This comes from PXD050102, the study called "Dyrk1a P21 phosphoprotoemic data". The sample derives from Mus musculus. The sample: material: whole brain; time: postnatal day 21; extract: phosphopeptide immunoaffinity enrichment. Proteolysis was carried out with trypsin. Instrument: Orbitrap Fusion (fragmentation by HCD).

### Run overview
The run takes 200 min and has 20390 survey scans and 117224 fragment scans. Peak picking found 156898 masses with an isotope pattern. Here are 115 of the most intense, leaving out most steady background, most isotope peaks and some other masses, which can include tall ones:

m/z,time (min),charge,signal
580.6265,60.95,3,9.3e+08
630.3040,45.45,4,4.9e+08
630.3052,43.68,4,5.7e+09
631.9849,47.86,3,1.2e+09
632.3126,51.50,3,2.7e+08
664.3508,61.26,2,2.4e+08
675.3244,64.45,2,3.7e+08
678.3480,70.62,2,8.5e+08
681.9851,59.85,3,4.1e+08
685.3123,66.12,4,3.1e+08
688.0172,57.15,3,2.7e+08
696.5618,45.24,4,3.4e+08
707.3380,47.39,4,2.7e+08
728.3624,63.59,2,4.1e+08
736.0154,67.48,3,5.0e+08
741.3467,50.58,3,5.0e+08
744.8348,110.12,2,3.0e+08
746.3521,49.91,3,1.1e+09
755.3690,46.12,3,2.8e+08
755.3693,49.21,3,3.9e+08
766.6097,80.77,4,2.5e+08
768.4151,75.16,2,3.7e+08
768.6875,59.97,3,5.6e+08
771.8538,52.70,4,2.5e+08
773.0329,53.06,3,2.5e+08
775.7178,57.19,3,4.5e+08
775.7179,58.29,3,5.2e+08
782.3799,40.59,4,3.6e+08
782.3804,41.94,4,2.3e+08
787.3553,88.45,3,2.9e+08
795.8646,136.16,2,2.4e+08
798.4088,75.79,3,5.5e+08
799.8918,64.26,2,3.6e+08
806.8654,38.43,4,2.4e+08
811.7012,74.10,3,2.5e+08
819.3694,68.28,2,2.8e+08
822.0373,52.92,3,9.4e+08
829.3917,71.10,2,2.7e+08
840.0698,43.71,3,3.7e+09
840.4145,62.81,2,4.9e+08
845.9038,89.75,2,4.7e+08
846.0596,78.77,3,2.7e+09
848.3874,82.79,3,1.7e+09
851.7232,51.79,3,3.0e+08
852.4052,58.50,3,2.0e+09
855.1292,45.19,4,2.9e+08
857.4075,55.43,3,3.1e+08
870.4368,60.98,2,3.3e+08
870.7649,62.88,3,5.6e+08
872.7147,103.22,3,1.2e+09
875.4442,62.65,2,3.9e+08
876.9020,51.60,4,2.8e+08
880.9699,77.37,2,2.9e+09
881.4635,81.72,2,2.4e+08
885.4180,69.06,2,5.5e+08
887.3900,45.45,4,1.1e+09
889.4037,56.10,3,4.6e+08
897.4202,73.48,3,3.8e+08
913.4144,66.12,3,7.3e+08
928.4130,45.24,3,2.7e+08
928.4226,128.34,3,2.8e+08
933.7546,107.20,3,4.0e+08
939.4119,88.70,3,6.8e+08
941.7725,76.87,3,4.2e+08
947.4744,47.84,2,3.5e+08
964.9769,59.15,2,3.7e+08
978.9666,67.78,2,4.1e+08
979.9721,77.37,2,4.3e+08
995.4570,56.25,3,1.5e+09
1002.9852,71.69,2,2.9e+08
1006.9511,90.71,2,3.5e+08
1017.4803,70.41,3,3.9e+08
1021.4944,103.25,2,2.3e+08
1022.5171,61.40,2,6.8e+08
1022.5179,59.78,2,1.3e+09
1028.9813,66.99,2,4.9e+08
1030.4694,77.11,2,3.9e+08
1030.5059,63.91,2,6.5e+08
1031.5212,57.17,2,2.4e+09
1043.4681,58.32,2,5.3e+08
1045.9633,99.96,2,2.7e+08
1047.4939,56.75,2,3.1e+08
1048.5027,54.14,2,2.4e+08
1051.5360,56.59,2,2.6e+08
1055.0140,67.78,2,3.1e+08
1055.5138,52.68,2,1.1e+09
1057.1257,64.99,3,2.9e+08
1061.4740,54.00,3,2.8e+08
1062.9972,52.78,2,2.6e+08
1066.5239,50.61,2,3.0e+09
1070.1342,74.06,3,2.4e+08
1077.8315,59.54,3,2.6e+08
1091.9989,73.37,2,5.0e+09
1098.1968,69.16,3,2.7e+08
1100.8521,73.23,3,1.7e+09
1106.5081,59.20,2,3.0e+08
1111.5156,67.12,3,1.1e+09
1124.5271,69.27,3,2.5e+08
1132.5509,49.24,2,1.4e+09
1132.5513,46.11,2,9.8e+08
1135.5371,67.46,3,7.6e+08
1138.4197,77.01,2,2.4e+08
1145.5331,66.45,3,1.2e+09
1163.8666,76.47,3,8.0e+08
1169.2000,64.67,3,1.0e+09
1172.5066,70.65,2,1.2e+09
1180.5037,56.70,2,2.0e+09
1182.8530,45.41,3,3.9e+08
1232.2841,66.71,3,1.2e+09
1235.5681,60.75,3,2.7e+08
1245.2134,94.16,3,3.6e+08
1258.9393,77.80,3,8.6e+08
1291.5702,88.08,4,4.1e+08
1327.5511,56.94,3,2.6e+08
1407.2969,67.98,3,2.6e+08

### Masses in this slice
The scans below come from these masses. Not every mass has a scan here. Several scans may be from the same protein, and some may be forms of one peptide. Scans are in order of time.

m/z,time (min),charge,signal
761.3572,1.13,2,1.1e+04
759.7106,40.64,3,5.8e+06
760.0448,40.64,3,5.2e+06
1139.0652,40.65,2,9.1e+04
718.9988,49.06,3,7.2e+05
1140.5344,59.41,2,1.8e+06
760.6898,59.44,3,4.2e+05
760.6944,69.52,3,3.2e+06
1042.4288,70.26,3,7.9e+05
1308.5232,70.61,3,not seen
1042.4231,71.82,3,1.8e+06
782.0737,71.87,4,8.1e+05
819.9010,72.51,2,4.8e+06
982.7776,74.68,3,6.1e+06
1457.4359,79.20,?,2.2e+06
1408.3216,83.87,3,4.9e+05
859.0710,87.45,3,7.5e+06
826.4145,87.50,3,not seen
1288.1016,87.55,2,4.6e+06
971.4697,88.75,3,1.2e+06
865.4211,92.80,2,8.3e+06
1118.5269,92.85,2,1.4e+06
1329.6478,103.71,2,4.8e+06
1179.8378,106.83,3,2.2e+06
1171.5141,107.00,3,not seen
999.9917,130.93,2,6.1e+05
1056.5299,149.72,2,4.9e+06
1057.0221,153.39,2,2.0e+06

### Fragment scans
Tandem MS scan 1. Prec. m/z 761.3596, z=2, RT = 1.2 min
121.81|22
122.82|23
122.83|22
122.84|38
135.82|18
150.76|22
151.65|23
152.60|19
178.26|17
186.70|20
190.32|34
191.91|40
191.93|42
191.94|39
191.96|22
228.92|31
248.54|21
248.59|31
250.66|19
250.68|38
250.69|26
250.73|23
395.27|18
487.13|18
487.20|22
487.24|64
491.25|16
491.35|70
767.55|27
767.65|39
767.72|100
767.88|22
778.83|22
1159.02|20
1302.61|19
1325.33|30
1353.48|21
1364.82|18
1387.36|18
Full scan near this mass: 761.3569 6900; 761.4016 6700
Match: no peptide assigned

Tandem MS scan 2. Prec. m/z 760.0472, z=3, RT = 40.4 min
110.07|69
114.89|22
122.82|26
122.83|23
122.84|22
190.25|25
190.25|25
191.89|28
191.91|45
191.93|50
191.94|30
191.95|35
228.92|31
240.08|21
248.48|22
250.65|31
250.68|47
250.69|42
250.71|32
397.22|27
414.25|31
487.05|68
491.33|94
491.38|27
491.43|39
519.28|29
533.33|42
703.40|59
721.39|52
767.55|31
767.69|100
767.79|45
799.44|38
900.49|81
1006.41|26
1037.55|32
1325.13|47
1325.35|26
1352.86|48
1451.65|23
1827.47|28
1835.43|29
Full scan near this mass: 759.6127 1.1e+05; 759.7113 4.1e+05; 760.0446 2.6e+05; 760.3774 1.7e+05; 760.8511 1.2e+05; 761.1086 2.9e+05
Match: [+304.2071]-EVST[+79.9663]PQDVHTTQGVPAAR via the M+1 peak
Reliability: uncertain
Close rivals: [+304.2071]-EVS[+79.9663]TPQDVHTTQGVPAAR via the M+1 peak (outside chance)
Protein: Intermembrane lipid transfer protein VPS13C (Vps13c, Q8BX70)
Ion assignments (top candidate):
m/z 414.25: y4
m/z 799.44: y8
m/z 900.49: y9
m/z 1037.55: y10
m/z 519.28: y10++
m/z 533.33: b2
m/z 397.22: y4-NH3
m/z 703.40: b4-H3PO4
m/z 110.07: immonium H

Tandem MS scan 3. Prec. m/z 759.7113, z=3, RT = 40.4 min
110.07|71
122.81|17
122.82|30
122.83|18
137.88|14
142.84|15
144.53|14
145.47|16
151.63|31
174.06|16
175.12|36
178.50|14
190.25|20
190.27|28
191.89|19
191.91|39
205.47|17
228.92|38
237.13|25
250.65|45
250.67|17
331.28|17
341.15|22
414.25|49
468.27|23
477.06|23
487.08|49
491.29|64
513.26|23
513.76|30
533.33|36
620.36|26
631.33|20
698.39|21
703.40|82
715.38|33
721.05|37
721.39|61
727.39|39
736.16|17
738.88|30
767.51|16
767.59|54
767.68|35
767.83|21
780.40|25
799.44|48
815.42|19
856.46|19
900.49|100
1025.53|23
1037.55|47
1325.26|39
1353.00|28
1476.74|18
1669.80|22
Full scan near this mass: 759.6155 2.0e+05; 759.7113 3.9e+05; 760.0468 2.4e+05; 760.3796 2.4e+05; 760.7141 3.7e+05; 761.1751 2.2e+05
Match: [+304.2071]-EVST[+79.9663]PQDVHTTQGVPAAR
Reliability: secure
Protein: Intermembrane lipid transfer protein VPS13C (Vps13c, Q8BX70)
Ion assignments:
m/z 175.12: y1
m/z 414.25: y4
m/z 698.39: y7
m/z 799.44: y8
m/z 900.49: y9
m/z 1037.55: y10
m/z 1476.74: y14
m/z 738.88: y14++
m/z 533.33: b2
m/z 620.36: b3
m/z 780.40: y15-H3PO4++
m/z 703.40: b4-H3PO4
m/z 341.15: internal-PQD
m/z 110.07: immonium H

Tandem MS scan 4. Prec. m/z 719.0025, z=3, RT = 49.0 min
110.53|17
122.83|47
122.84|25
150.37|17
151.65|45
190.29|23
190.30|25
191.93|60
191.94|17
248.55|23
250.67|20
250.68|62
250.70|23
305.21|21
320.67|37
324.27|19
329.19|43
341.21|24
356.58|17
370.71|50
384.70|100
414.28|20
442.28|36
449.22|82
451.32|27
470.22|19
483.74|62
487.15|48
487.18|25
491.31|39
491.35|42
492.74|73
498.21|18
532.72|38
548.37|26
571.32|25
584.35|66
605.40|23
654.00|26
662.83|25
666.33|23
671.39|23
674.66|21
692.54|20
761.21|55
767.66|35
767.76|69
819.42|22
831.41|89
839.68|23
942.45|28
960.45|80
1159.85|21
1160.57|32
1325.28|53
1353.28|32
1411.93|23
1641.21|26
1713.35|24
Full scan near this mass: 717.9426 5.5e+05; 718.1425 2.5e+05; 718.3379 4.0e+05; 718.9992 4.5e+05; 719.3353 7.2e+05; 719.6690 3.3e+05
Match: [+304.2071]-HES[+79.9663]QESLEC[+57.0215]SPLQAR
Reliability: secure
Protein: Zinc finger with KRAB and SCAN domains 4 (Zkscan4, Q5SZT6)
Ion assignments:
m/z 584.35: y5
m/z 671.39: y6
m/z 831.41: y7
m/z 960.45: y8
m/z 1160.57: y10
m/z 442.28: b1
m/z 571.32: b2
m/z 498.21: b5++
m/z 942.45: y8-H2O
m/z 320.67: b3-H3PO4++
m/z 384.70: b4-H3PO4++
m/z 449.22: b5-H3PO4++
m/z 492.74: b6-H3PO4++
m/z 532.72: b6-H2O++
m/z 414.28: a1
m/z 305.21: cleaved tag

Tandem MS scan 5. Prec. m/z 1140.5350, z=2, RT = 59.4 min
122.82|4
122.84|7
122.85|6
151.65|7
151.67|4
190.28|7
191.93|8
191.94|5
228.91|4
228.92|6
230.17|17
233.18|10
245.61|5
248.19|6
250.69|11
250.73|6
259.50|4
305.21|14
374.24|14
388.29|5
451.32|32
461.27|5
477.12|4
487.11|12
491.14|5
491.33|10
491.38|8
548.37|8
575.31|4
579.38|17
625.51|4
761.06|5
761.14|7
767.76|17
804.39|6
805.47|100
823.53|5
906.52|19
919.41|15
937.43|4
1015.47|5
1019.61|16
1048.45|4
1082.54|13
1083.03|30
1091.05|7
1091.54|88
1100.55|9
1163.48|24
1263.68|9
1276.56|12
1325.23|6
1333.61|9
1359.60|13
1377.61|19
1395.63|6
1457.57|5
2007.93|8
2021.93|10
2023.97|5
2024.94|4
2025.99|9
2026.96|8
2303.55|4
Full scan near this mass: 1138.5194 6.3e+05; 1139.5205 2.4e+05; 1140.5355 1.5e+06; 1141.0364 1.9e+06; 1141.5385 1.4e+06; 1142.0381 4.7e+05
Match: [+304.2071]-S[+79.9663]SNNDDEDLTPEQK[+304.2071]
Reliability: probable
Close rivals: [+304.2071]-SS[+79.9663]NNDDEDLTPEQK[+304.2071] (outside chance)
Protein: Transcription factor 4 (Tcf4, Q60722)
Ion assignments (top candidate):
m/z 451.32: y1
m/z 579.38: y2
m/z 805.47: y4
m/z 906.52: y5
m/z 1019.61: y6
m/z 1263.68: y8
m/z 804.39: y11++
m/z 461.27: b2-H3PO4
m/z 575.31: b3-H3PO4
m/z 919.41: b6-H3PO4
m/z 1048.45: b7-H3PO4
m/z 1163.48: b8-H3PO4
m/z 1276.56: b9-H3PO4
m/z 1377.61: b10-H3PO4
m/z 1457.57: b10-H2O
m/z 1091.54: precursor-H3PO4++
m/z 305.21: cleaved tag

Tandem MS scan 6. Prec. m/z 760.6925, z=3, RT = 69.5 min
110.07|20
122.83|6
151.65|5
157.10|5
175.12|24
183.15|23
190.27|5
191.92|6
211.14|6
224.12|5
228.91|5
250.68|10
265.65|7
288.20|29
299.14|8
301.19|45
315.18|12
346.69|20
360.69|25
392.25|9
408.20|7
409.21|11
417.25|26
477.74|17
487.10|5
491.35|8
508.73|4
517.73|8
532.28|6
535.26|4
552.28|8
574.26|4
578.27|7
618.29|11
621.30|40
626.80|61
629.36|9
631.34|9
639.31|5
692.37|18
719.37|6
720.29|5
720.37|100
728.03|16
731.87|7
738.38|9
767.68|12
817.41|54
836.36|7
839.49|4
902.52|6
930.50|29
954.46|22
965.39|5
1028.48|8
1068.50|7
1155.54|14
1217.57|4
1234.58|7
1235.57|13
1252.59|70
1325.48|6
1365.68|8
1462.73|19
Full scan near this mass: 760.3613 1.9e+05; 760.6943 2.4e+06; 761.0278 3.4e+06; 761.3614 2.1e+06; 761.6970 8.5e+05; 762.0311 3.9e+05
Match: [+304.2071]-SC[+57.0215]S[+79.9663]VPLPSNHGEVDELR
Reliability: secure
Protein: Patatin-like phospholipase domain-containing protein 7 (Pnpla7, A2AJ88)
Ion assignments:
m/z 175.12: y1
m/z 288.20: y2
m/z 417.25: y3
m/z 532.28: y4
m/z 631.34: y5
m/z 817.41: y7
m/z 954.46: y8
m/z 477.74: y8++
m/z 1068.50: y9
m/z 1155.54: y10
m/z 578.27: y10++
m/z 1252.59: y11
m/z 626.80: y11++
m/z 1365.68: y12
m/z 1462.73: y13
m/z 731.87: y13++
m/z 392.25: b1
m/z 552.28: b2
m/z 1028.48: b6
m/z 1234.58: y11-H2O
m/z 1235.57: y11-NH3
m/z 618.29: y11-NH3++
m/z 621.30: b3-H3PO4
m/z 720.37: b4-H3PO4
m/z 930.50: b6-H3PO4
m/z 728.03: precursor-H3PO4+++
m/z 183.15: internal-PL-CO
m/z 211.14: internal-PL
m/z 299.14: internal-PSN
m/z 110.07: immonium H

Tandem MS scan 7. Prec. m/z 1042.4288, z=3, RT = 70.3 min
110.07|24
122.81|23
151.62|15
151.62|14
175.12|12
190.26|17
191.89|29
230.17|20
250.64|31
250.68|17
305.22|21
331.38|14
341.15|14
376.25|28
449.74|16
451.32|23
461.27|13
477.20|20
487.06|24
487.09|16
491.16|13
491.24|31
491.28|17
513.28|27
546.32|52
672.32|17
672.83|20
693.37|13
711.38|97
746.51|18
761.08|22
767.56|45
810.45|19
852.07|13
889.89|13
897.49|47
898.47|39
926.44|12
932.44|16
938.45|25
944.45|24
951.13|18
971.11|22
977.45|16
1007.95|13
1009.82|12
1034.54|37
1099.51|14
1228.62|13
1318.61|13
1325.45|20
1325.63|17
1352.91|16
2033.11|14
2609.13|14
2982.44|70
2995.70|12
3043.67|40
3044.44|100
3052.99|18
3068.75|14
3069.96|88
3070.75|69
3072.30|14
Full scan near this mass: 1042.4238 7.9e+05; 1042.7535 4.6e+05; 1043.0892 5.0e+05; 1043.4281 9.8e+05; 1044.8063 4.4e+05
Match: [+304.2071]-ATS[+79.9663]PS[+79.9663]S[+79.9663]SVSGDFDDGHHSVPTPGPSR
Reliability: outside chance
Close rivals: [+304.2071]-ATS[+79.9663]PSS[+79.9663]S[+79.9663]VSGDFDDGHHSVPTPGPSR (outside chance); [+304.2071]-ATS[+79.9663]PSS[+79.9663]SVS[+79.9663]GDFDDGHHSVPTPGPSR (outside chance); [+304.2071]-ATS[+79.9663]PS[+79.9663]SS[+79.9663]VSGDFDDGHHSVPTPGPSR (outside chance)
Protein: Protein polybromo-1 (Pbrm1, Q8BSQ9), if the peptide is right
Ion assignments (top candidate):
m/z 175.12: y1
m/z 513.28: y5
m/z 711.38: y7
m/z 810.45: y8
m/z 897.49: y9
m/z 1034.54: y10
m/z 1228.62: y12
m/z 672.32: y13++
m/z 376.25: b1
m/z 693.37: y7-H2O
m/z 1325.63: y13-H2O
m/z 546.32: b3-H3PO4
m/z 110.07: immonium H
m/z 305.22: cleaved tag
m/z 672.83: y13++ isotope

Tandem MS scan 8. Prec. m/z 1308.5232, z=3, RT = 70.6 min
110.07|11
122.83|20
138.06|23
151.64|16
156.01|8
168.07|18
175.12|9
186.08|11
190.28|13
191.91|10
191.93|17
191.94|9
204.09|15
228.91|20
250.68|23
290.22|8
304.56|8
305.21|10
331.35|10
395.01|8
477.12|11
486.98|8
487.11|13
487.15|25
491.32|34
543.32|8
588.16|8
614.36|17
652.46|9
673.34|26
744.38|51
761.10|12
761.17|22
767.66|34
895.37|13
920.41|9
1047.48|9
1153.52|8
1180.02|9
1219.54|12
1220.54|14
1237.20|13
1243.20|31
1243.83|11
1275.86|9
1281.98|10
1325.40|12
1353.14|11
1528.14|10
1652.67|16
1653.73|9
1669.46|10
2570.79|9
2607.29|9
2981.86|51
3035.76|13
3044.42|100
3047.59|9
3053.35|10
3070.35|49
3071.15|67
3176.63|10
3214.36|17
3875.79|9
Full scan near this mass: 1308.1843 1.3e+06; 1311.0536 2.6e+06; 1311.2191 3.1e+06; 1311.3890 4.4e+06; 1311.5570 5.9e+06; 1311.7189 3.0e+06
Match: [+304.2071]-HTAPDS[+79.9663]DS[+79.9663]DEAEDLSVHSGSSDGSDTDAPGASWR via the M+1 peak
Reliability: uncertain
Close rivals: [+304.2071]-HTAPDS[+79.9663]DSDEAEDLS[+79.9663]VHSGSSDGSDTDAPGASWR via the M+1 peak (outside chance); [+304.2071]-HTAPDSDS[+79.9663]DEAEDLS[+79.9663]VHSGSSDGSDTDAPGASWR via the M+1 peak (outside chance)
Protein: Dendrin (Ddn, Q80TS7), if the peptide is right
Ion assignments (top candidate):
m/z 175.12: y1
m/z 673.34: y6
m/z 744.38: y7
m/z 1219.54: y12
m/z 1652.67: y17
m/z 895.37: y18++
m/z 543.32: b2
m/z 614.36: b3
m/z 110.07: immonium H
m/z 305.21: cleaved tag
m/z 1220.54: y12 isotope

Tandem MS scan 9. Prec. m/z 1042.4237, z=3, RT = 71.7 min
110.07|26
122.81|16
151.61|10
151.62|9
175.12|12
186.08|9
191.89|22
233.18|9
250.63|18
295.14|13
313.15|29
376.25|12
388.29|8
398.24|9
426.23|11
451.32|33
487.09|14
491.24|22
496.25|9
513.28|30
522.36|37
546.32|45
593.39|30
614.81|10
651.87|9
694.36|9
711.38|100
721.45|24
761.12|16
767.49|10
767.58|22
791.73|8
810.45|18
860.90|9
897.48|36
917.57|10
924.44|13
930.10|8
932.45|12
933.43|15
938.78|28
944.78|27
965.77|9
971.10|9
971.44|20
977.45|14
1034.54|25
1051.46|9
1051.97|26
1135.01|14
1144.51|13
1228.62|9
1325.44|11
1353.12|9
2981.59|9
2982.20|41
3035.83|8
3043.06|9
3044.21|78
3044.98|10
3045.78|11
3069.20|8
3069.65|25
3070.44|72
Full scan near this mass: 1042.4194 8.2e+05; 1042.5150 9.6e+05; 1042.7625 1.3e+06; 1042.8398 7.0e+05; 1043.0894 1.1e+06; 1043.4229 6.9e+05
Match: [+304.2071]-ATS[+79.9663]PS[+79.9663]S[+79.9663]SVSGDFDDGHHSVPTPGPSR
Reliability: outside chance
Close rivals: [+304.2071]-ATS[+79.9663]PSS[+79.9663]S[+79.9663]VSGDFDDGHHSVPTPGPSR (outside chance); [+304.2071]-ATS[+79.9663]PS[+79.9663]SS[+79.9663]VSGDFDDGHHSVPTPGPSR (outside chance); [+304.2071]-ATS[+79.9663]PS[+79.9663]SSVS[+79.9663]GDFDDGHHSVPTPGPSR (outside chance)
Protein: Protein polybromo-1 (Pbrm1, Q8BSQ9), if the peptide is right
Ion assignments (top candidate):
m/z 175.12: y1
m/z 513.28: y5
m/z 711.38: y7
m/z 810.45: y8
m/z 897.48: y9
m/z 1034.54: y10
m/z 1228.62: y12
m/z 614.81: y12++
m/z 860.90: y16++
m/z 376.25: b1
m/z 496.25: y5-NH3
m/z 546.32: b3-H3PO4
m/z 110.07: immonium H

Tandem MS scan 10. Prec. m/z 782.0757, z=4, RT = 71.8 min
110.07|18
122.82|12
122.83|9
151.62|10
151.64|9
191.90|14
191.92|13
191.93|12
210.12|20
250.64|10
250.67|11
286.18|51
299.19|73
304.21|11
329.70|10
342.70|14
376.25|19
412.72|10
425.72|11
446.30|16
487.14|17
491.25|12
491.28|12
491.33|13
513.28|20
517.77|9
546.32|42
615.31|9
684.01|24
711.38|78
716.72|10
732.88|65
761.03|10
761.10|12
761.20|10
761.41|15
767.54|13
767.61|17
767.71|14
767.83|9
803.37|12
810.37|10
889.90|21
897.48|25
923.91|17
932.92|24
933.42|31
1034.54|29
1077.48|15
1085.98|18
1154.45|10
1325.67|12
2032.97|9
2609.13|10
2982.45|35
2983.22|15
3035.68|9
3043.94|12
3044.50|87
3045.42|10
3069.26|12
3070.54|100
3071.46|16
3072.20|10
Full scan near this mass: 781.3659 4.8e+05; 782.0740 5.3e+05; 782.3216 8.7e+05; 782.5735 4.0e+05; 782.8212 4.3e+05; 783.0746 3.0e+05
Match: [+304.2071]-ATS[+79.9663]PS[+79.9663]S[+79.9663]SVSGDFDDGHHSVPTPGPSR
Reliability: outside chance
Close rivals: [+304.2071]-ATS[+79.9663]PS[+79.9663]SS[+79.9663]VSGDFDDGHHSVPTPGPSR (outside chance); [+304.2071]-ATS[+79.9663]PS[+79.9663]SSVS[+79.9663]GDFDDGHHSVPTPGPSR (outside chance); [+304.2071]-ATS[+79.9663]PSS[+79.9663]S[+79.9663]VSGDFDDGHHSVPTPGPSR (outside chance)
Protein: Protein polybromo-1 (Pbrm1, Q8BSQ9), if the peptide is right
Ion assignments (top candidate):
m/z 513.28: y5
m/z 711.38: y7
m/z 897.48: y9
m/z 1034.54: y10
m/z 517.77: y10++
m/z 803.37: y15++
m/z 932.92: y18++
m/z 376.25: b1
m/z 923.91: y18-H2O++
m/z 546.32: b3-H3PO4
m/z 810.37: b5-H3PO4
m/z 110.07: immonium H
m/z 933.42: y18++ isotope

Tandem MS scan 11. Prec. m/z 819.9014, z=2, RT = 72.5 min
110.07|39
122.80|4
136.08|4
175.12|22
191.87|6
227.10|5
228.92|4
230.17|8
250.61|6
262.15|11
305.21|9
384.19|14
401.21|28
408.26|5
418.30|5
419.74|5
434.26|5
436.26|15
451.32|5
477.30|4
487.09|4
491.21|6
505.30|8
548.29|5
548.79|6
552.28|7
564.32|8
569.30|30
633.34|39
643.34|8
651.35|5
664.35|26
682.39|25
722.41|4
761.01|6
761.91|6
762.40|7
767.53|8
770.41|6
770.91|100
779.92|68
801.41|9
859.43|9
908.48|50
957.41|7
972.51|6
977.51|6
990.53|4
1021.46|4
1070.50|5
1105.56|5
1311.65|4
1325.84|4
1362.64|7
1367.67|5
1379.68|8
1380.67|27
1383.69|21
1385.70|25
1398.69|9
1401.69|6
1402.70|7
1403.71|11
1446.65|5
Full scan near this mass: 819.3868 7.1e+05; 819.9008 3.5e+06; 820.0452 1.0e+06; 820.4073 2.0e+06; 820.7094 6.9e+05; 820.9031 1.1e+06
Match: [+304.2071]-MQS[+79.9663]PELPAPER
Reliability: secure
Protein: Isoform 1 of Protein scribble homolog (Scrib, Q80U72-1) (or a close relative)
Ion assignments:
m/z 175.12: y1
m/z 569.30: y5
m/z 682.39: y6
m/z 908.48: y8
m/z 436.26: b1
m/z 564.32: b2
m/z 957.41: b5
m/z 1070.50: b6
m/z 384.19: y3-NH3
m/z 552.28: y5-NH3
m/z 977.51: y9-H3PO4
m/z 1105.56: y10-H3PO4
m/z 633.34: b3-H3PO4
m/z 859.43: b5-H3PO4
m/z 972.51: b6-H3PO4
m/z 408.26: a1
m/z 770.91: precursor-H3PO4++
m/z 227.10: internal-PE
m/z 305.21: cleaved tag

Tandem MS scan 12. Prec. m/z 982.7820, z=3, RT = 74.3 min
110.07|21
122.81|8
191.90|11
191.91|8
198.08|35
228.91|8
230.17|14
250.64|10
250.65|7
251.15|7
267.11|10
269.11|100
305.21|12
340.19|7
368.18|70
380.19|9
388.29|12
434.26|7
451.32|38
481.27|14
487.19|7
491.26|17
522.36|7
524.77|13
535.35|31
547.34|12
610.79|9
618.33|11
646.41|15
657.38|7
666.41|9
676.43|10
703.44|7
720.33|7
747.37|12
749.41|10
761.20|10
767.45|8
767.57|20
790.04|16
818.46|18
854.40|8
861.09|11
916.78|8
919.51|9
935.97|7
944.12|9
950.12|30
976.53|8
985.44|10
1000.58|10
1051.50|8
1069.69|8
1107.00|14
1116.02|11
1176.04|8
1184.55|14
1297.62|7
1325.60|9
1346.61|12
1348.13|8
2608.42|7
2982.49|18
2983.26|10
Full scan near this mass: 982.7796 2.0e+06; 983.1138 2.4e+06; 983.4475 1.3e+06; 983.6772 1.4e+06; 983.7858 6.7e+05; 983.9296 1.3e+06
Match: [+304.2071]-RDDIEDGDSMISS[+79.9663]ATSDTGSAK[+304.2071]
Reliability: uncertain
Close rivals: [+304.2071]-RDDIEDGDSMIS[+79.9663]SATSDTGSAK[+304.2071] (outside chance); [+304.2071]-RDDIEDGDS[+79.9663]MISSATSDTGSAK[+304.2071] (outside chance)
Protein: Protein polybromo-1 (Pbrm1, Q8BSQ9)
Ion assignments (top candidate):
m/z 451.32: y1
m/z 522.36: y2
m/z 666.41: y4
m/z 767.45: y5
m/z 524.77: b6++
m/z 610.79: b8++
m/z 854.40: b13-H3PO4++
m/z 950.12: precursor-H3PO4+++
m/z 305.21: cleaved tag

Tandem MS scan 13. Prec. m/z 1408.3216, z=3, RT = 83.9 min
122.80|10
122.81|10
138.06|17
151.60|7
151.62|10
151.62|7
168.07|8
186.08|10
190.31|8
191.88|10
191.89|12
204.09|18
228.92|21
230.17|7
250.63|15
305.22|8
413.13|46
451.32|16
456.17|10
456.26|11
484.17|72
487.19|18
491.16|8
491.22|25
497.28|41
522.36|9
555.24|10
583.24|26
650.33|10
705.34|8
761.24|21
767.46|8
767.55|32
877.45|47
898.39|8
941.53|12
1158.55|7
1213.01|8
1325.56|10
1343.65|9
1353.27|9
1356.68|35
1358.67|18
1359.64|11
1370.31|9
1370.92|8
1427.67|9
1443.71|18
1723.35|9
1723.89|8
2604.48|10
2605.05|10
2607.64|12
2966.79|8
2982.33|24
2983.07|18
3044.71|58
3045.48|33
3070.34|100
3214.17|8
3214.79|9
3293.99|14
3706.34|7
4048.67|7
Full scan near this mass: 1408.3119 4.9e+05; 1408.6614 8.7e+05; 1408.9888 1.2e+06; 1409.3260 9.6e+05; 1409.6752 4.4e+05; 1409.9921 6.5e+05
Match: [+304.2071]-ETDGEQGHTVS[+79.9663]PAPADEPSS[+79.9663]PLLSPGC[+57.0215]TSSSSAAK[+304.2071]
Reliability: uncertain
Close rivals: [+304.2071]-ETDGEQGHTVS[+79.9663]PAPADEPS[+79.9663]SPLLSPGC[+57.0215]TSSSSAAK[+304.2071] (outside chance); [+304.2071]-ETDGEQGHTVSPAPADEPS[+79.9663]S[+79.9663]PLLSPGC[+57.0215]TSSSSAAK[+304.2071] (outside chance)
Protein: Voltage-gated inwardly rectifying potassium channel KCNH3 (Kcnh3, Q9WVJ0), if the peptide is right
Ion assignments (top candidate):
m/z 451.32: y1
m/z 522.36: y2
m/z 767.46: y5
m/z 941.53: y7
m/z 1356.68: y11
m/z 1443.71: y12
m/z 650.33: b3
m/z 1158.55: b8
m/z 1358.67: b10
m/z 1427.67: b11-H3PO4
m/z 1325.56: b22-NH3++
m/z 305.22: cleaved tag

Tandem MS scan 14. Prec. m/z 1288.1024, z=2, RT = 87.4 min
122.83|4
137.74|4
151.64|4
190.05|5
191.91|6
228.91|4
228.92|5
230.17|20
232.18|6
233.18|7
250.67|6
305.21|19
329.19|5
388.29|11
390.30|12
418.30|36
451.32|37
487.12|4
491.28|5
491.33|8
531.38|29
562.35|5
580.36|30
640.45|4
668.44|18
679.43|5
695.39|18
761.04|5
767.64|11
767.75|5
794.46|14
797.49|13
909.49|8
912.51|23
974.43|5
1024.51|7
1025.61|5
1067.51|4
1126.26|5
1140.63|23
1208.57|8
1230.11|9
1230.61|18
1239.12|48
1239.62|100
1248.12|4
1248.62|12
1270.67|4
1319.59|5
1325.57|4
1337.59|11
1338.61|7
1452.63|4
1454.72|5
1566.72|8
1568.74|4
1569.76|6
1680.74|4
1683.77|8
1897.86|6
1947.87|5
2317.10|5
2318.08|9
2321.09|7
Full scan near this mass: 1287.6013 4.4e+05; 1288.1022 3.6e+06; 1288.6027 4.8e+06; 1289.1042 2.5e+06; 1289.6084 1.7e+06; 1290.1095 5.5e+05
Match: [+304.2071]-LLHEDLDES[+79.9663]DDDVDEK[+304.2071]
Reliability: secure
Protein: Arf-GAP with SH3 domain, ANK repeat and PH domain-containing protein 2 (Asap2, Q7SIG6)
Ion assignments:
m/z 451.32: y1
m/z 580.36: y2
m/z 695.39: y3
m/z 794.46: y4
m/z 909.49: y5
m/z 1024.51: y6
m/z 418.30: b1
m/z 531.38: b2
m/z 668.44: b3
m/z 797.49: b4
m/z 912.51: b5
m/z 1025.61: b6
m/z 1140.63: b7
m/z 562.35: y2-H2O
m/z 1208.57: y8-H3PO4
m/z 1337.59: y9-H3PO4
m/z 1452.63: y10-H3PO4
m/z 1680.74: y12-H3PO4
m/z 1568.74: b11-H3PO4
m/z 1683.77: b12-H3PO4
m/z 1897.86: b14-H3PO4
m/z 390.30: a1
m/z 640.45: a3
m/z 1239.12: precursor-H3PO4++
m/z 305.21: cleaved tag
m/z 1239.62: precursor-H3PO4++ isotope

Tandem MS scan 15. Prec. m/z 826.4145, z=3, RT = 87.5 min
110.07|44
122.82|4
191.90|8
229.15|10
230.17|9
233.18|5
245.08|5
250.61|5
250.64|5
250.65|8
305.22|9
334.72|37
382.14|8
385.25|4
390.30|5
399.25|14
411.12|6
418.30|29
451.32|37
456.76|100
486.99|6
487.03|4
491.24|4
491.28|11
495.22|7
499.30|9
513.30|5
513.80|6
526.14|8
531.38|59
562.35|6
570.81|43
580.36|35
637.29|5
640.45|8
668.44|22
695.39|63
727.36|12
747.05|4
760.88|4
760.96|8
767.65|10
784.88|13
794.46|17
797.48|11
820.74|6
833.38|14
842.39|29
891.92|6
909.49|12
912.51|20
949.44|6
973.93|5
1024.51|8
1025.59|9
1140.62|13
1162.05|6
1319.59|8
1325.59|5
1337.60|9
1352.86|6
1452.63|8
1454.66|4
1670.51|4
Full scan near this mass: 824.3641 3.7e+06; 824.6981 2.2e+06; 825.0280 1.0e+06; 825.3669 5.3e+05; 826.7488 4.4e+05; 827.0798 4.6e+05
Against scan 14, the neutral mass is about 97.97 Da lighter. The peaks in common include that scan's b6, b7, y1, y2, y3, y4, y5 and y6.
Match: [+304.2071]-LLHEDLDES[-18.0106]DDDVDEK[+304.2071]
Reliability: favoured
Close rivals: [+304.2071]-LLHEDLDE[-18.0106]SDDDVDEK[+304.2071] (outside chance); [+304.2071]-LLHEDLDESD[-18.0106]DDVDEK[+304.2071] (outside chance)
Protein: Arf-GAP with SH3 domain, ANK repeat and PH domain-containing protein 2 (Asap2, Q7SIG6)
Ion assignments (top candidate):
m/z 451.32: y1
m/z 580.36: y2
m/z 695.39: y3
m/z 794.46: y4
m/z 909.49: y5
m/z 1024.51: y6
m/z 1337.60: y9
m/z 1452.63: y10
m/z 973.93: y14++
m/z 418.30: b1
m/z 531.38: b2
m/z 668.44: b3
m/z 334.72: b3++
m/z 797.48: b4
m/z 399.25: b4++
m/z 912.51: b5
m/z 456.76: b5++
m/z 1025.59: b6
m/z 513.30: b6++
m/z 1140.62: b7
m/z 570.81: b7++
m/z 727.36: b10++
m/z 784.88: b11++
m/z 842.39: b12++
m/z 891.92: b13++
m/z 949.44: b14++
m/z 562.35: y2-H2O
m/z 1319.59: y9-H2O
m/z 833.38: b12-H2O++
m/z 390.30: a1
m/z 640.45: a3
m/z 820.74: precursor-NH3+++
m/z 245.08: internal-ED
m/z 382.14: internal-HED
m/z 495.22: internal-LHED
m/z 110.07: immonium H
m/z 305.22: cleaved tag
m/z 513.80: b6++ isotope

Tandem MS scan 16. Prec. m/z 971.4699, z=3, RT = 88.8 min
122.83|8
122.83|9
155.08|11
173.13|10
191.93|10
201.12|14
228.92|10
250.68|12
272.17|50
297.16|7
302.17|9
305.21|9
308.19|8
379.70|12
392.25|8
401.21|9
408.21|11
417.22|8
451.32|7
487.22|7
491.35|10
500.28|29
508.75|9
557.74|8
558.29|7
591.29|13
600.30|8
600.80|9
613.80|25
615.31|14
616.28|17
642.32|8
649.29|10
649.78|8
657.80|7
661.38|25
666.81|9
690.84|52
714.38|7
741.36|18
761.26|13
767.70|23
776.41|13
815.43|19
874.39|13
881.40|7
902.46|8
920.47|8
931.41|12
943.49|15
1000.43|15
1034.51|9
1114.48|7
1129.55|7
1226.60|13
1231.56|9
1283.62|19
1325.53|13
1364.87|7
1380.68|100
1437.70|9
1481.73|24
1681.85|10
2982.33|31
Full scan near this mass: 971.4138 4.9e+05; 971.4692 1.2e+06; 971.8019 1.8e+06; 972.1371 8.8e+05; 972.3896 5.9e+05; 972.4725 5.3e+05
Match: [+304.2071]-SSS[+79.9663]IDGSNVTVTPGPGEQTVDVEPR
Reliability: uncertain
Close rivals: [+304.2071]-SS[+79.9663]SIDGSNVTVTPGPGEQTVDVEPR (uncertain)
Protein: Transcriptional-regulating factor 1 (Trerf1, Q8BXJ2)
Ion assignments (top candidate):
m/z 272.17: y2
m/z 401.21: y3
m/z 500.28: y4
m/z 615.31: y5
m/z 714.38: y6
m/z 815.43: y7
m/z 408.21: y7++
m/z 943.49: y8
m/z 1129.55: y10
m/z 1226.60: y11
m/z 613.80: y11++
m/z 1283.62: y12
m/z 642.32: y12++
m/z 1380.68: y13
m/z 690.84: y13++
m/z 1481.73: y14
m/z 741.36: y14++
m/z 1681.85: y16
m/z 392.25: b1
m/z 874.39: b5
m/z 931.41: b6
m/z 1231.56: b9
m/z 661.38: b4-H3PO4
m/z 776.41: b5-H3PO4
m/z 920.47: b7-H3PO4
m/z 1000.43: b7-H2O
m/z 1034.51: b8-H3PO4
m/z 1114.48: b8-H2O
m/z 155.08: internal-PG
m/z 173.13: internal-VT-CO
m/z 201.12: internal-VT
m/z 302.17: internal-TVT
m/z 305.21: cleaved tag

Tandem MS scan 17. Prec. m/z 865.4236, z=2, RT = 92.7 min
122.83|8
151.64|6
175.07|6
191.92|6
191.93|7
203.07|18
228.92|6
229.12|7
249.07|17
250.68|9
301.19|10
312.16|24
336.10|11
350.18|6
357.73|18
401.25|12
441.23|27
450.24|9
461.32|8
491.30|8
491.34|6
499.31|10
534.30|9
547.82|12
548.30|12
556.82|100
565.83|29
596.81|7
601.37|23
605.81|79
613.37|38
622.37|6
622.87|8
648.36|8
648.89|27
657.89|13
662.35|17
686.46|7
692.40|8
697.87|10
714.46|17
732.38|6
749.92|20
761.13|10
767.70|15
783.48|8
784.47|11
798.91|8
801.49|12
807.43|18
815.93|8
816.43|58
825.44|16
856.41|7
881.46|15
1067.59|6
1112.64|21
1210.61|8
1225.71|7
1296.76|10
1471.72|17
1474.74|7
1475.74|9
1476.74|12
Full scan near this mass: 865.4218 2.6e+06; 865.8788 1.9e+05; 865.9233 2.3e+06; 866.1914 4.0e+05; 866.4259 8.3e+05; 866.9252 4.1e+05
Match: [+304.2071]-RAS[+79.9663]LSPVDLASDD
Reliability: secure
Protein: Transmembrane protein 44 (Tmem44, E9Q4M0)
Ion assignments:
m/z 249.07: y2
m/z 336.10: y3
m/z 461.32: b1
m/z 548.30: b7++
m/z 1210.61: b8
m/z 605.81: b8++
m/z 662.35: b9++
m/z 697.87: b10++
m/z 798.91: b12++
m/z 601.37: b3-H3PO4
m/z 714.46: b4-H3PO4
m/z 801.49: b5-H3PO4
m/z 881.46: b5-H2O
m/z 499.31: b7-H3PO4++
m/z 1112.64: b8-H3PO4
m/z 556.82: b8-H3PO4++
m/z 596.81: b8-H2O++
m/z 1225.71: b9-H3PO4
m/z 613.37: b9-H3PO4++
m/z 1296.76: b10-H3PO4
m/z 648.89: b10-H3PO4++
m/z 692.40: b11-H3PO4++
m/z 732.38: b11-H2O++
m/z 749.92: b12-H3PO4++
m/z 816.43: precursor-H3PO4++
m/z 856.41: precursor-H2O++
m/z 175.07: internal-SD-CO
m/z 203.07: internal-SD
m/z 229.12: internal-DL
m/z 312.16: internal-PVD

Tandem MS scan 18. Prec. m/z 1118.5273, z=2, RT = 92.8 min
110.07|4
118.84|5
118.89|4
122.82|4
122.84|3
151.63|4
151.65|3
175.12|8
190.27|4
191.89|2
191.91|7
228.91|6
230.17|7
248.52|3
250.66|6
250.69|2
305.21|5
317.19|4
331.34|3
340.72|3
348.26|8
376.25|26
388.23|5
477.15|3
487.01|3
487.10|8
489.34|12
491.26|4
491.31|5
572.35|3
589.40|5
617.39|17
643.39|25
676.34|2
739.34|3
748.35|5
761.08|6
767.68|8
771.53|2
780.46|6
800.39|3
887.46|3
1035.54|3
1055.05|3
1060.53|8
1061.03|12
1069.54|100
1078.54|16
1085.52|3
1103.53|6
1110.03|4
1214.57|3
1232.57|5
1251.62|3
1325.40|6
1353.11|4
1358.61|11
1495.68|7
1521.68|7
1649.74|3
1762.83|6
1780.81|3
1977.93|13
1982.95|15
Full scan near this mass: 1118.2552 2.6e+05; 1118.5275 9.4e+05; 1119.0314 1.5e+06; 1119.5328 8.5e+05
Match: [+304.2071]-ALQYGS[+79.9663]ESEEDAALAAAR
Reliability: secure
Protein: Protein polybromo-1 (Pbrm1, Q8BSQ9)
Ion assignments:
m/z 175.12: y1
m/z 317.19: y3
m/z 388.23: y4
m/z 572.35: y6
m/z 643.39: y7
m/z 887.46: y9
m/z 1103.53: y11
m/z 1232.57: y12
m/z 376.25: b1
m/z 489.34: b2
m/z 617.39: b3
m/z 780.46: b4
m/z 1085.52: y11-H2O
m/z 1214.57: y12-H2O
m/z 1358.61: y14-H3PO4
m/z 1521.68: y15-H3PO4
m/z 1649.74: y16-H3PO4
m/z 1762.83: y17-H3PO4
m/z 1035.54: b7-H3PO4
m/z 1251.62: b9-H3PO4
m/z 1495.68: b11-H3PO4
m/z 348.26: a1
m/z 589.40: a3
m/z 1069.54: precursor-H3PO4++
m/z 305.21: cleaved tag

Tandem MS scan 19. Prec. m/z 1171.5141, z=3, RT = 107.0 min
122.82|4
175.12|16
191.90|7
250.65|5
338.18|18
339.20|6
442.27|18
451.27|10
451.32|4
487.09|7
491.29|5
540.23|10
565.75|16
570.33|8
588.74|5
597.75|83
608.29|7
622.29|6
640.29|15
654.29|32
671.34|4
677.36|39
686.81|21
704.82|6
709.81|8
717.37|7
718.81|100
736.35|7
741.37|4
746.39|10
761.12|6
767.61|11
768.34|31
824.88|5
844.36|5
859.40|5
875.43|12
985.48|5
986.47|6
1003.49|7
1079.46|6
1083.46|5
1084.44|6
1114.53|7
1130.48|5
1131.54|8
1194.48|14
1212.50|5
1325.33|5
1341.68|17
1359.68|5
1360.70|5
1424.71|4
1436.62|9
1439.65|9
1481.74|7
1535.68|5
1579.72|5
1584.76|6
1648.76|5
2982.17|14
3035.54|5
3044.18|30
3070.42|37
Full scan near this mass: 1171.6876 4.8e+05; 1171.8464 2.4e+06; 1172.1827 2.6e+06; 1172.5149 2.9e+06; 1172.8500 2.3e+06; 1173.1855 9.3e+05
Match: [+42.0106]-MS[+79.9663]FAMLRS[+79.9663]APPPGRYLYPEVSPLSEDEDR
Reliability: outside chance
Close rivals: [+42.0106]-MS[+79.9663]FAMLRSAPPPGRY[+79.9663]LYPEVSPLSEDEDR (outside chance); [+42.0106]-MSFAMLRS[+79.9663]APPPGRY[+79.9663]LYPEVSPLSEDEDR (outside chance)
Protein: Basic helix-loop-helix transcription factor scleraxis (Scx, Q64124), if the peptide is right
Ion assignments (top candidate):
m/z 175.12: y1
m/z 686.81: y12++
m/z 1535.68: y13
m/z 768.34: y13++
m/z 1648.76: y14
m/z 824.88: y14++

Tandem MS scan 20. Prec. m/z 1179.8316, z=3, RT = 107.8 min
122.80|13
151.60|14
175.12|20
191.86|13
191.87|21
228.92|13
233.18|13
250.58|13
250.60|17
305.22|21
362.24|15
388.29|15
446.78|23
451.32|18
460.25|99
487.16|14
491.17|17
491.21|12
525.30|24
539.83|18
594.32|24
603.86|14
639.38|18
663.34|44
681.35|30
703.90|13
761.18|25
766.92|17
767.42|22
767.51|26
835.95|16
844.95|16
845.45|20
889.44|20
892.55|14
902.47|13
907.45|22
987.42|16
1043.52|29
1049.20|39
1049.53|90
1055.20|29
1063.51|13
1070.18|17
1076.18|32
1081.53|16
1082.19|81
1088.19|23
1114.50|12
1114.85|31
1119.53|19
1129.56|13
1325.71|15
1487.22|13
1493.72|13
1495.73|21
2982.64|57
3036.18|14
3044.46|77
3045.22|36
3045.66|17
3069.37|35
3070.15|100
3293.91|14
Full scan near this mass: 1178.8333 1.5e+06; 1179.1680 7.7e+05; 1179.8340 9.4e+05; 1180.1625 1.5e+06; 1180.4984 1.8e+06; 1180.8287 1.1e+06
Match: [+304.2071]-GYSS[+79.9663]PEPDIQDS[+79.9663]S[+79.9663]GS[+79.9663]EAQSVK[+304.2071]PSTR
Reliability: uncertain
Close rivals: [+304.2071]-GYS[+79.9663]SPEPDIQDS[+79.9663]S[+79.9663]GS[+79.9663]EAQSVK[+304.2071]PSTR (uncertain)
Protein: Oxysterol-binding protein-related protein 8 (Osbpl8, B9EJ86)
Ion assignments (top candidate):
m/z 175.12: y1
m/z 460.25: y4
m/z 892.55: y5
m/z 446.78: y5++
m/z 539.83: y7++
m/z 603.86: y8++
m/z 639.38: y9++
m/z 703.90: y10++
m/z 362.24: b1
m/z 525.30: b2
m/z 766.92: y12-H3PO4++
m/z 594.32: b3-H2O
m/z 681.35: b4-H3PO4
m/z 907.45: b6-H3PO4
m/z 987.42: b6-H2O
m/z 1119.53: b8-H3PO4
m/z 305.22: cleaved tag

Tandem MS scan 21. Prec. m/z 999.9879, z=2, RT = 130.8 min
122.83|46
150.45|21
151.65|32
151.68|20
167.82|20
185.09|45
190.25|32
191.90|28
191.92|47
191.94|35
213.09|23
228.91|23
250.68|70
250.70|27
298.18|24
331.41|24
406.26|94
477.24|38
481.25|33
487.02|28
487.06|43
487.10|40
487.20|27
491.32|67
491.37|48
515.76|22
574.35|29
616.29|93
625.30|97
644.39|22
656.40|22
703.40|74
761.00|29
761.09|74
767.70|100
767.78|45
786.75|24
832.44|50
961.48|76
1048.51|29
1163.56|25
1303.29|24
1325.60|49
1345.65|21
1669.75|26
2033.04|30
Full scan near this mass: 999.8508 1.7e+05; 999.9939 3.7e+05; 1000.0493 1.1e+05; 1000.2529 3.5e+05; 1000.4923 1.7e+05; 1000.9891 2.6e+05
Match: [+304.2071]-TPAEEESNSLQLLS[+79.9663]P
Reliability: probable
Protein: Metaxin (Mtx3, D3YTP3)
Ion assignments:
m/z 406.26: b1
m/z 574.35: b3
m/z 703.40: b4
m/z 832.44: b5
m/z 961.48: b6
m/z 1048.51: b7
m/z 185.09: y2-H3PO4
m/z 298.18: y3-H3PO4
m/z 1345.65: b10-NH3

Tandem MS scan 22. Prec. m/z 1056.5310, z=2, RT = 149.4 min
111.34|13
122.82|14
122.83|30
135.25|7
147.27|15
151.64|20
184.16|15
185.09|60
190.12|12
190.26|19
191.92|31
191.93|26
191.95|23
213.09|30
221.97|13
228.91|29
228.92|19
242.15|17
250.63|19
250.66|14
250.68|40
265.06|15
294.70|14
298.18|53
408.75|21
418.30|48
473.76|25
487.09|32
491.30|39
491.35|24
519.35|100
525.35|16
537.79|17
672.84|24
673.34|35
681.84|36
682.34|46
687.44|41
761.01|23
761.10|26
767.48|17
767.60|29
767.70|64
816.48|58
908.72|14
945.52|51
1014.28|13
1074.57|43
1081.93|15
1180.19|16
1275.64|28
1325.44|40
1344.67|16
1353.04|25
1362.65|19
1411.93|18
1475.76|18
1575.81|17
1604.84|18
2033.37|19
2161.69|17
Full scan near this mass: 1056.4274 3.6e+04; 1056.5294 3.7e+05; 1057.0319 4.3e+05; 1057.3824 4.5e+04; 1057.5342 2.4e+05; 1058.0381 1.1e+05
Against scan 21, this peptide measures about 113.09 Da heavier. Moved by the same mass: scan 21's b1 to 519.35 (b2 here), b3 to 687.44 (b4 here), b4 to 816.48 (b5 here), b5 to 945.52 (b6 here), b6 to 1074.57 (b7 here).
Match: [+304.2071]-LTPAEEESNSLQLLS[+79.9663]P
Reliability: secure
Protein: Metaxin (Mtx3, D3YTP3)
Ion assignments:
m/z 418.30: b1
m/z 519.35: b2
m/z 687.44: b4
m/z 816.48: b5
m/z 945.52: b6
m/z 1074.57: b7
m/z 1275.64: b9
m/z 1475.76: b11
m/z 185.09: y2-H3PO4
m/z 265.06: y2-H2O
m/z 298.18: y3-H3PO4
m/z 1344.67: b10-H2O
m/z 491.35: a2

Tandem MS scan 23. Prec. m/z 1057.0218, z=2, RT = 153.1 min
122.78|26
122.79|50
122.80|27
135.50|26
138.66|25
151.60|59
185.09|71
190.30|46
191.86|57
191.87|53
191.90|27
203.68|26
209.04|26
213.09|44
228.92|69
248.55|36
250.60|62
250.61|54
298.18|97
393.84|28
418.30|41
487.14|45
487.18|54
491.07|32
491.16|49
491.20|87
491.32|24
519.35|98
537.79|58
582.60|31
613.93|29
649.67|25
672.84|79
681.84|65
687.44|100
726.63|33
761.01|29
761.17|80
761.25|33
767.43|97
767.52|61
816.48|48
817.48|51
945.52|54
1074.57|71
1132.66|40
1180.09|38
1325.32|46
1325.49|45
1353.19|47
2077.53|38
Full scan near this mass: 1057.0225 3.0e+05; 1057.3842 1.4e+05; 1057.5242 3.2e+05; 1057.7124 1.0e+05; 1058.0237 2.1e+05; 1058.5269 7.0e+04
Match: [+304.2071]-LTPAEEESNSLQLLS[+79.9663]P via the M+1 peak
Reliability: favoured
Protein: Metaxin (Mtx3, D3YTP3), if the peptide is right
Ion assignments:
m/z 418.30: b1
m/z 519.35: b2
m/z 687.44: b4
m/z 816.48: b5
m/z 945.52: b6
m/z 1074.57: b7
m/z 185.09: y2-H3PO4
m/z 298.18: y3-H3PO4
m/z 817.48: b5 isotope

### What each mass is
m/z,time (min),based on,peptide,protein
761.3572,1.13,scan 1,unlabelled,-
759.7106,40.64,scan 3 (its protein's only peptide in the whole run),[+304.2071]-EVST[+79.9663]PQDVHTTQGVPAAR,Vps13c (rests on one peptide)
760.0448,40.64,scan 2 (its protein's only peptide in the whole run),[+304.2071]-EVST[+79.9663]PQDVHTTQGVPAAR via the M+1 peak (site uncertain),Vps13c (rests on one peptide)
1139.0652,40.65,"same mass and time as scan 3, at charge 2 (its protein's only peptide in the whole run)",[+304.2071]-EVST[+79.9663]PQDVHTTQGVPAAR,Vps13c (rests on one peptide)
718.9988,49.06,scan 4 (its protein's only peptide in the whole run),[+304.2071]-HES[+79.9663]QESLEC[+57.0215]SPLQAR,Zkscan4 (rests on one peptide)
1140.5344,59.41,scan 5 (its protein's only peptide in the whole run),[+304.2071]-S[+79.9663]SNNDDEDLTPEQK[+304.2071] (site uncertain),Tcf4 (rests on one peptide)
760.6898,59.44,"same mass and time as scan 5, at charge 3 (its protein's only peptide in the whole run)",[+304.2071]-S[+79.9663]SNNDDEDLTPEQK[+304.2071] (site uncertain),Tcf4 (rests on one peptide)
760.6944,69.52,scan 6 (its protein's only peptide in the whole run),[+304.2071]-SC[+57.0215]S[+79.9663]VPLPSNHGEVDELR,Pnpla7 (rests on one peptide)
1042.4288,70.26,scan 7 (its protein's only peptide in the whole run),[+304.2071]-ATS[+79.9663]PS[+79.9663]S[+79.9663]SVSGDFDDGHHSVPTPGPSR (only a guess),"Pbrm1, if the peptide is right (rests on one peptide)"
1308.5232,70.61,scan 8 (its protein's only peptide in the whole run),[+304.2071]-HTAPDS[+79.9663]DS[+79.9663]DEAEDLSVHSGSSDGSDTDAPGASWR via the M+1 peak (only a guess),"Ddn, if the peptide is right (rests on one peptide)"
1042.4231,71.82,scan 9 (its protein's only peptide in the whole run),[+304.2071]-ATS[+79.9663]PS[+79.9663]S[+79.9663]SVSGDFDDGHHSVPTPGPSR (only a guess),"Pbrm1, if the peptide is right (rests on one peptide)"
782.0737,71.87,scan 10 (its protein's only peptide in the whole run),[+304.2071]-ATS[+79.9663]PS[+79.9663]S[+79.9663]SVSGDFDDGHHSVPTPGPSR (only a guess),"Pbrm1, if the peptide is right (rests on one peptide)"
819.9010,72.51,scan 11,[+304.2071]-MQS[+79.9663]PELPAPER,Scrib (or a close relative)
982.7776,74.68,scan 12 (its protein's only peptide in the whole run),[+304.2071]-RDDIEDGDSMISS[+79.9663]ATSDTGSAK[+304.2071] (site uncertain),Pbrm1 (rests on one peptide)
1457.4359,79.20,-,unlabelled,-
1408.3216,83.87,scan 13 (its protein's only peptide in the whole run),[+304.2071]-ETDGEQGHTVS[+79.9663]PAPADEPSS[+79.9663]PLLSPGC[+57.0215]TSSSSAAK[+304.2071] (uncertain),"Kcnh3, if the peptide is right (rests on one peptide)"
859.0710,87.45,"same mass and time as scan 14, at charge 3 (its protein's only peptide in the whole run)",[+304.2071]-LLHEDLDES[+79.9663]DDDVDEK[+304.2071],Asap2 (rests on one peptide)
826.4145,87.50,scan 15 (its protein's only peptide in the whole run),[+304.2071]-LLHEDLDES[-18.0106]DDDVDEK[+304.2071] (site uncertain),Asap2 (rests on one peptide)
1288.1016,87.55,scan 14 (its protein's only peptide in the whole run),[+304.2071]-LLHEDLDES[+79.9663]DDDVDEK[+304.2071],Asap2 (rests on one peptide)
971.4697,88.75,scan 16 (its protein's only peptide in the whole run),[+304.2071]-SSS[+79.9663]IDGSNVTVTPGPGEQTVDVEPR (site uncertain),Trerf1 (rests on one peptide)
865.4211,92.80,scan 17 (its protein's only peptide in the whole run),[+304.2071]-RAS[+79.9663]LSPVDLASDD,Tmem44 (rests on one peptide)
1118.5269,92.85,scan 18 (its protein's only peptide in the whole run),[+304.2071]-ALQYGS[+79.9663]ESEEDAALAAAR,Pbrm1 (rests on one peptide)
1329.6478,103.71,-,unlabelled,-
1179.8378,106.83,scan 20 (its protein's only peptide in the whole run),[+304.2071]-GYSS[+79.9663]PEPDIQDS[+79.9663]S[+79.9663]GS[+79.9663]EAQSVK[+304.2071]PSTR (site uncertain),Osbpl8 (rests on one peptide)
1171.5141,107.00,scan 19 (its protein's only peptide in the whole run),[+42.0106]-MS[+79.9663]FAMLRS[+79.9663]APPPGRYLYPEVSPLSEDEDR (only a guess),"Scx, if the peptide is right (rests on one peptide)"
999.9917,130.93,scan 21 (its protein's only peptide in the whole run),[+304.2071]-TPAEEESNSLQLLS[+79.9663]P,Mtx3 (rests on one peptide)
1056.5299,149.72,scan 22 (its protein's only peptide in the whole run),[+304.2071]-LTPAEEESNSLQLLS[+79.9663]P,Mtx3 (rests on one peptide)
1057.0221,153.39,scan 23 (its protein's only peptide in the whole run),[+304.2071]-LTPAEEESNSLQLLS[+79.9663]P via the M+1 peak (uncertain),"Mtx3, if the peptide is right (rests on one peptide)"

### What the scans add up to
- Scans 12 and 18: 2 peptides of Protein polybromo-1 (Pbrm1, Q8BSQ9). These scans cover residues 348-365 and 490-511 of its 1634 residues. Scans 7, 9 and 10 may belong here too.
- Scans 21 and 22: 2 peptides of Metaxin (Mtx3, D3YTP3). These scans cover residues 297-312 of its 312 residues. Scan 23 may belong here too.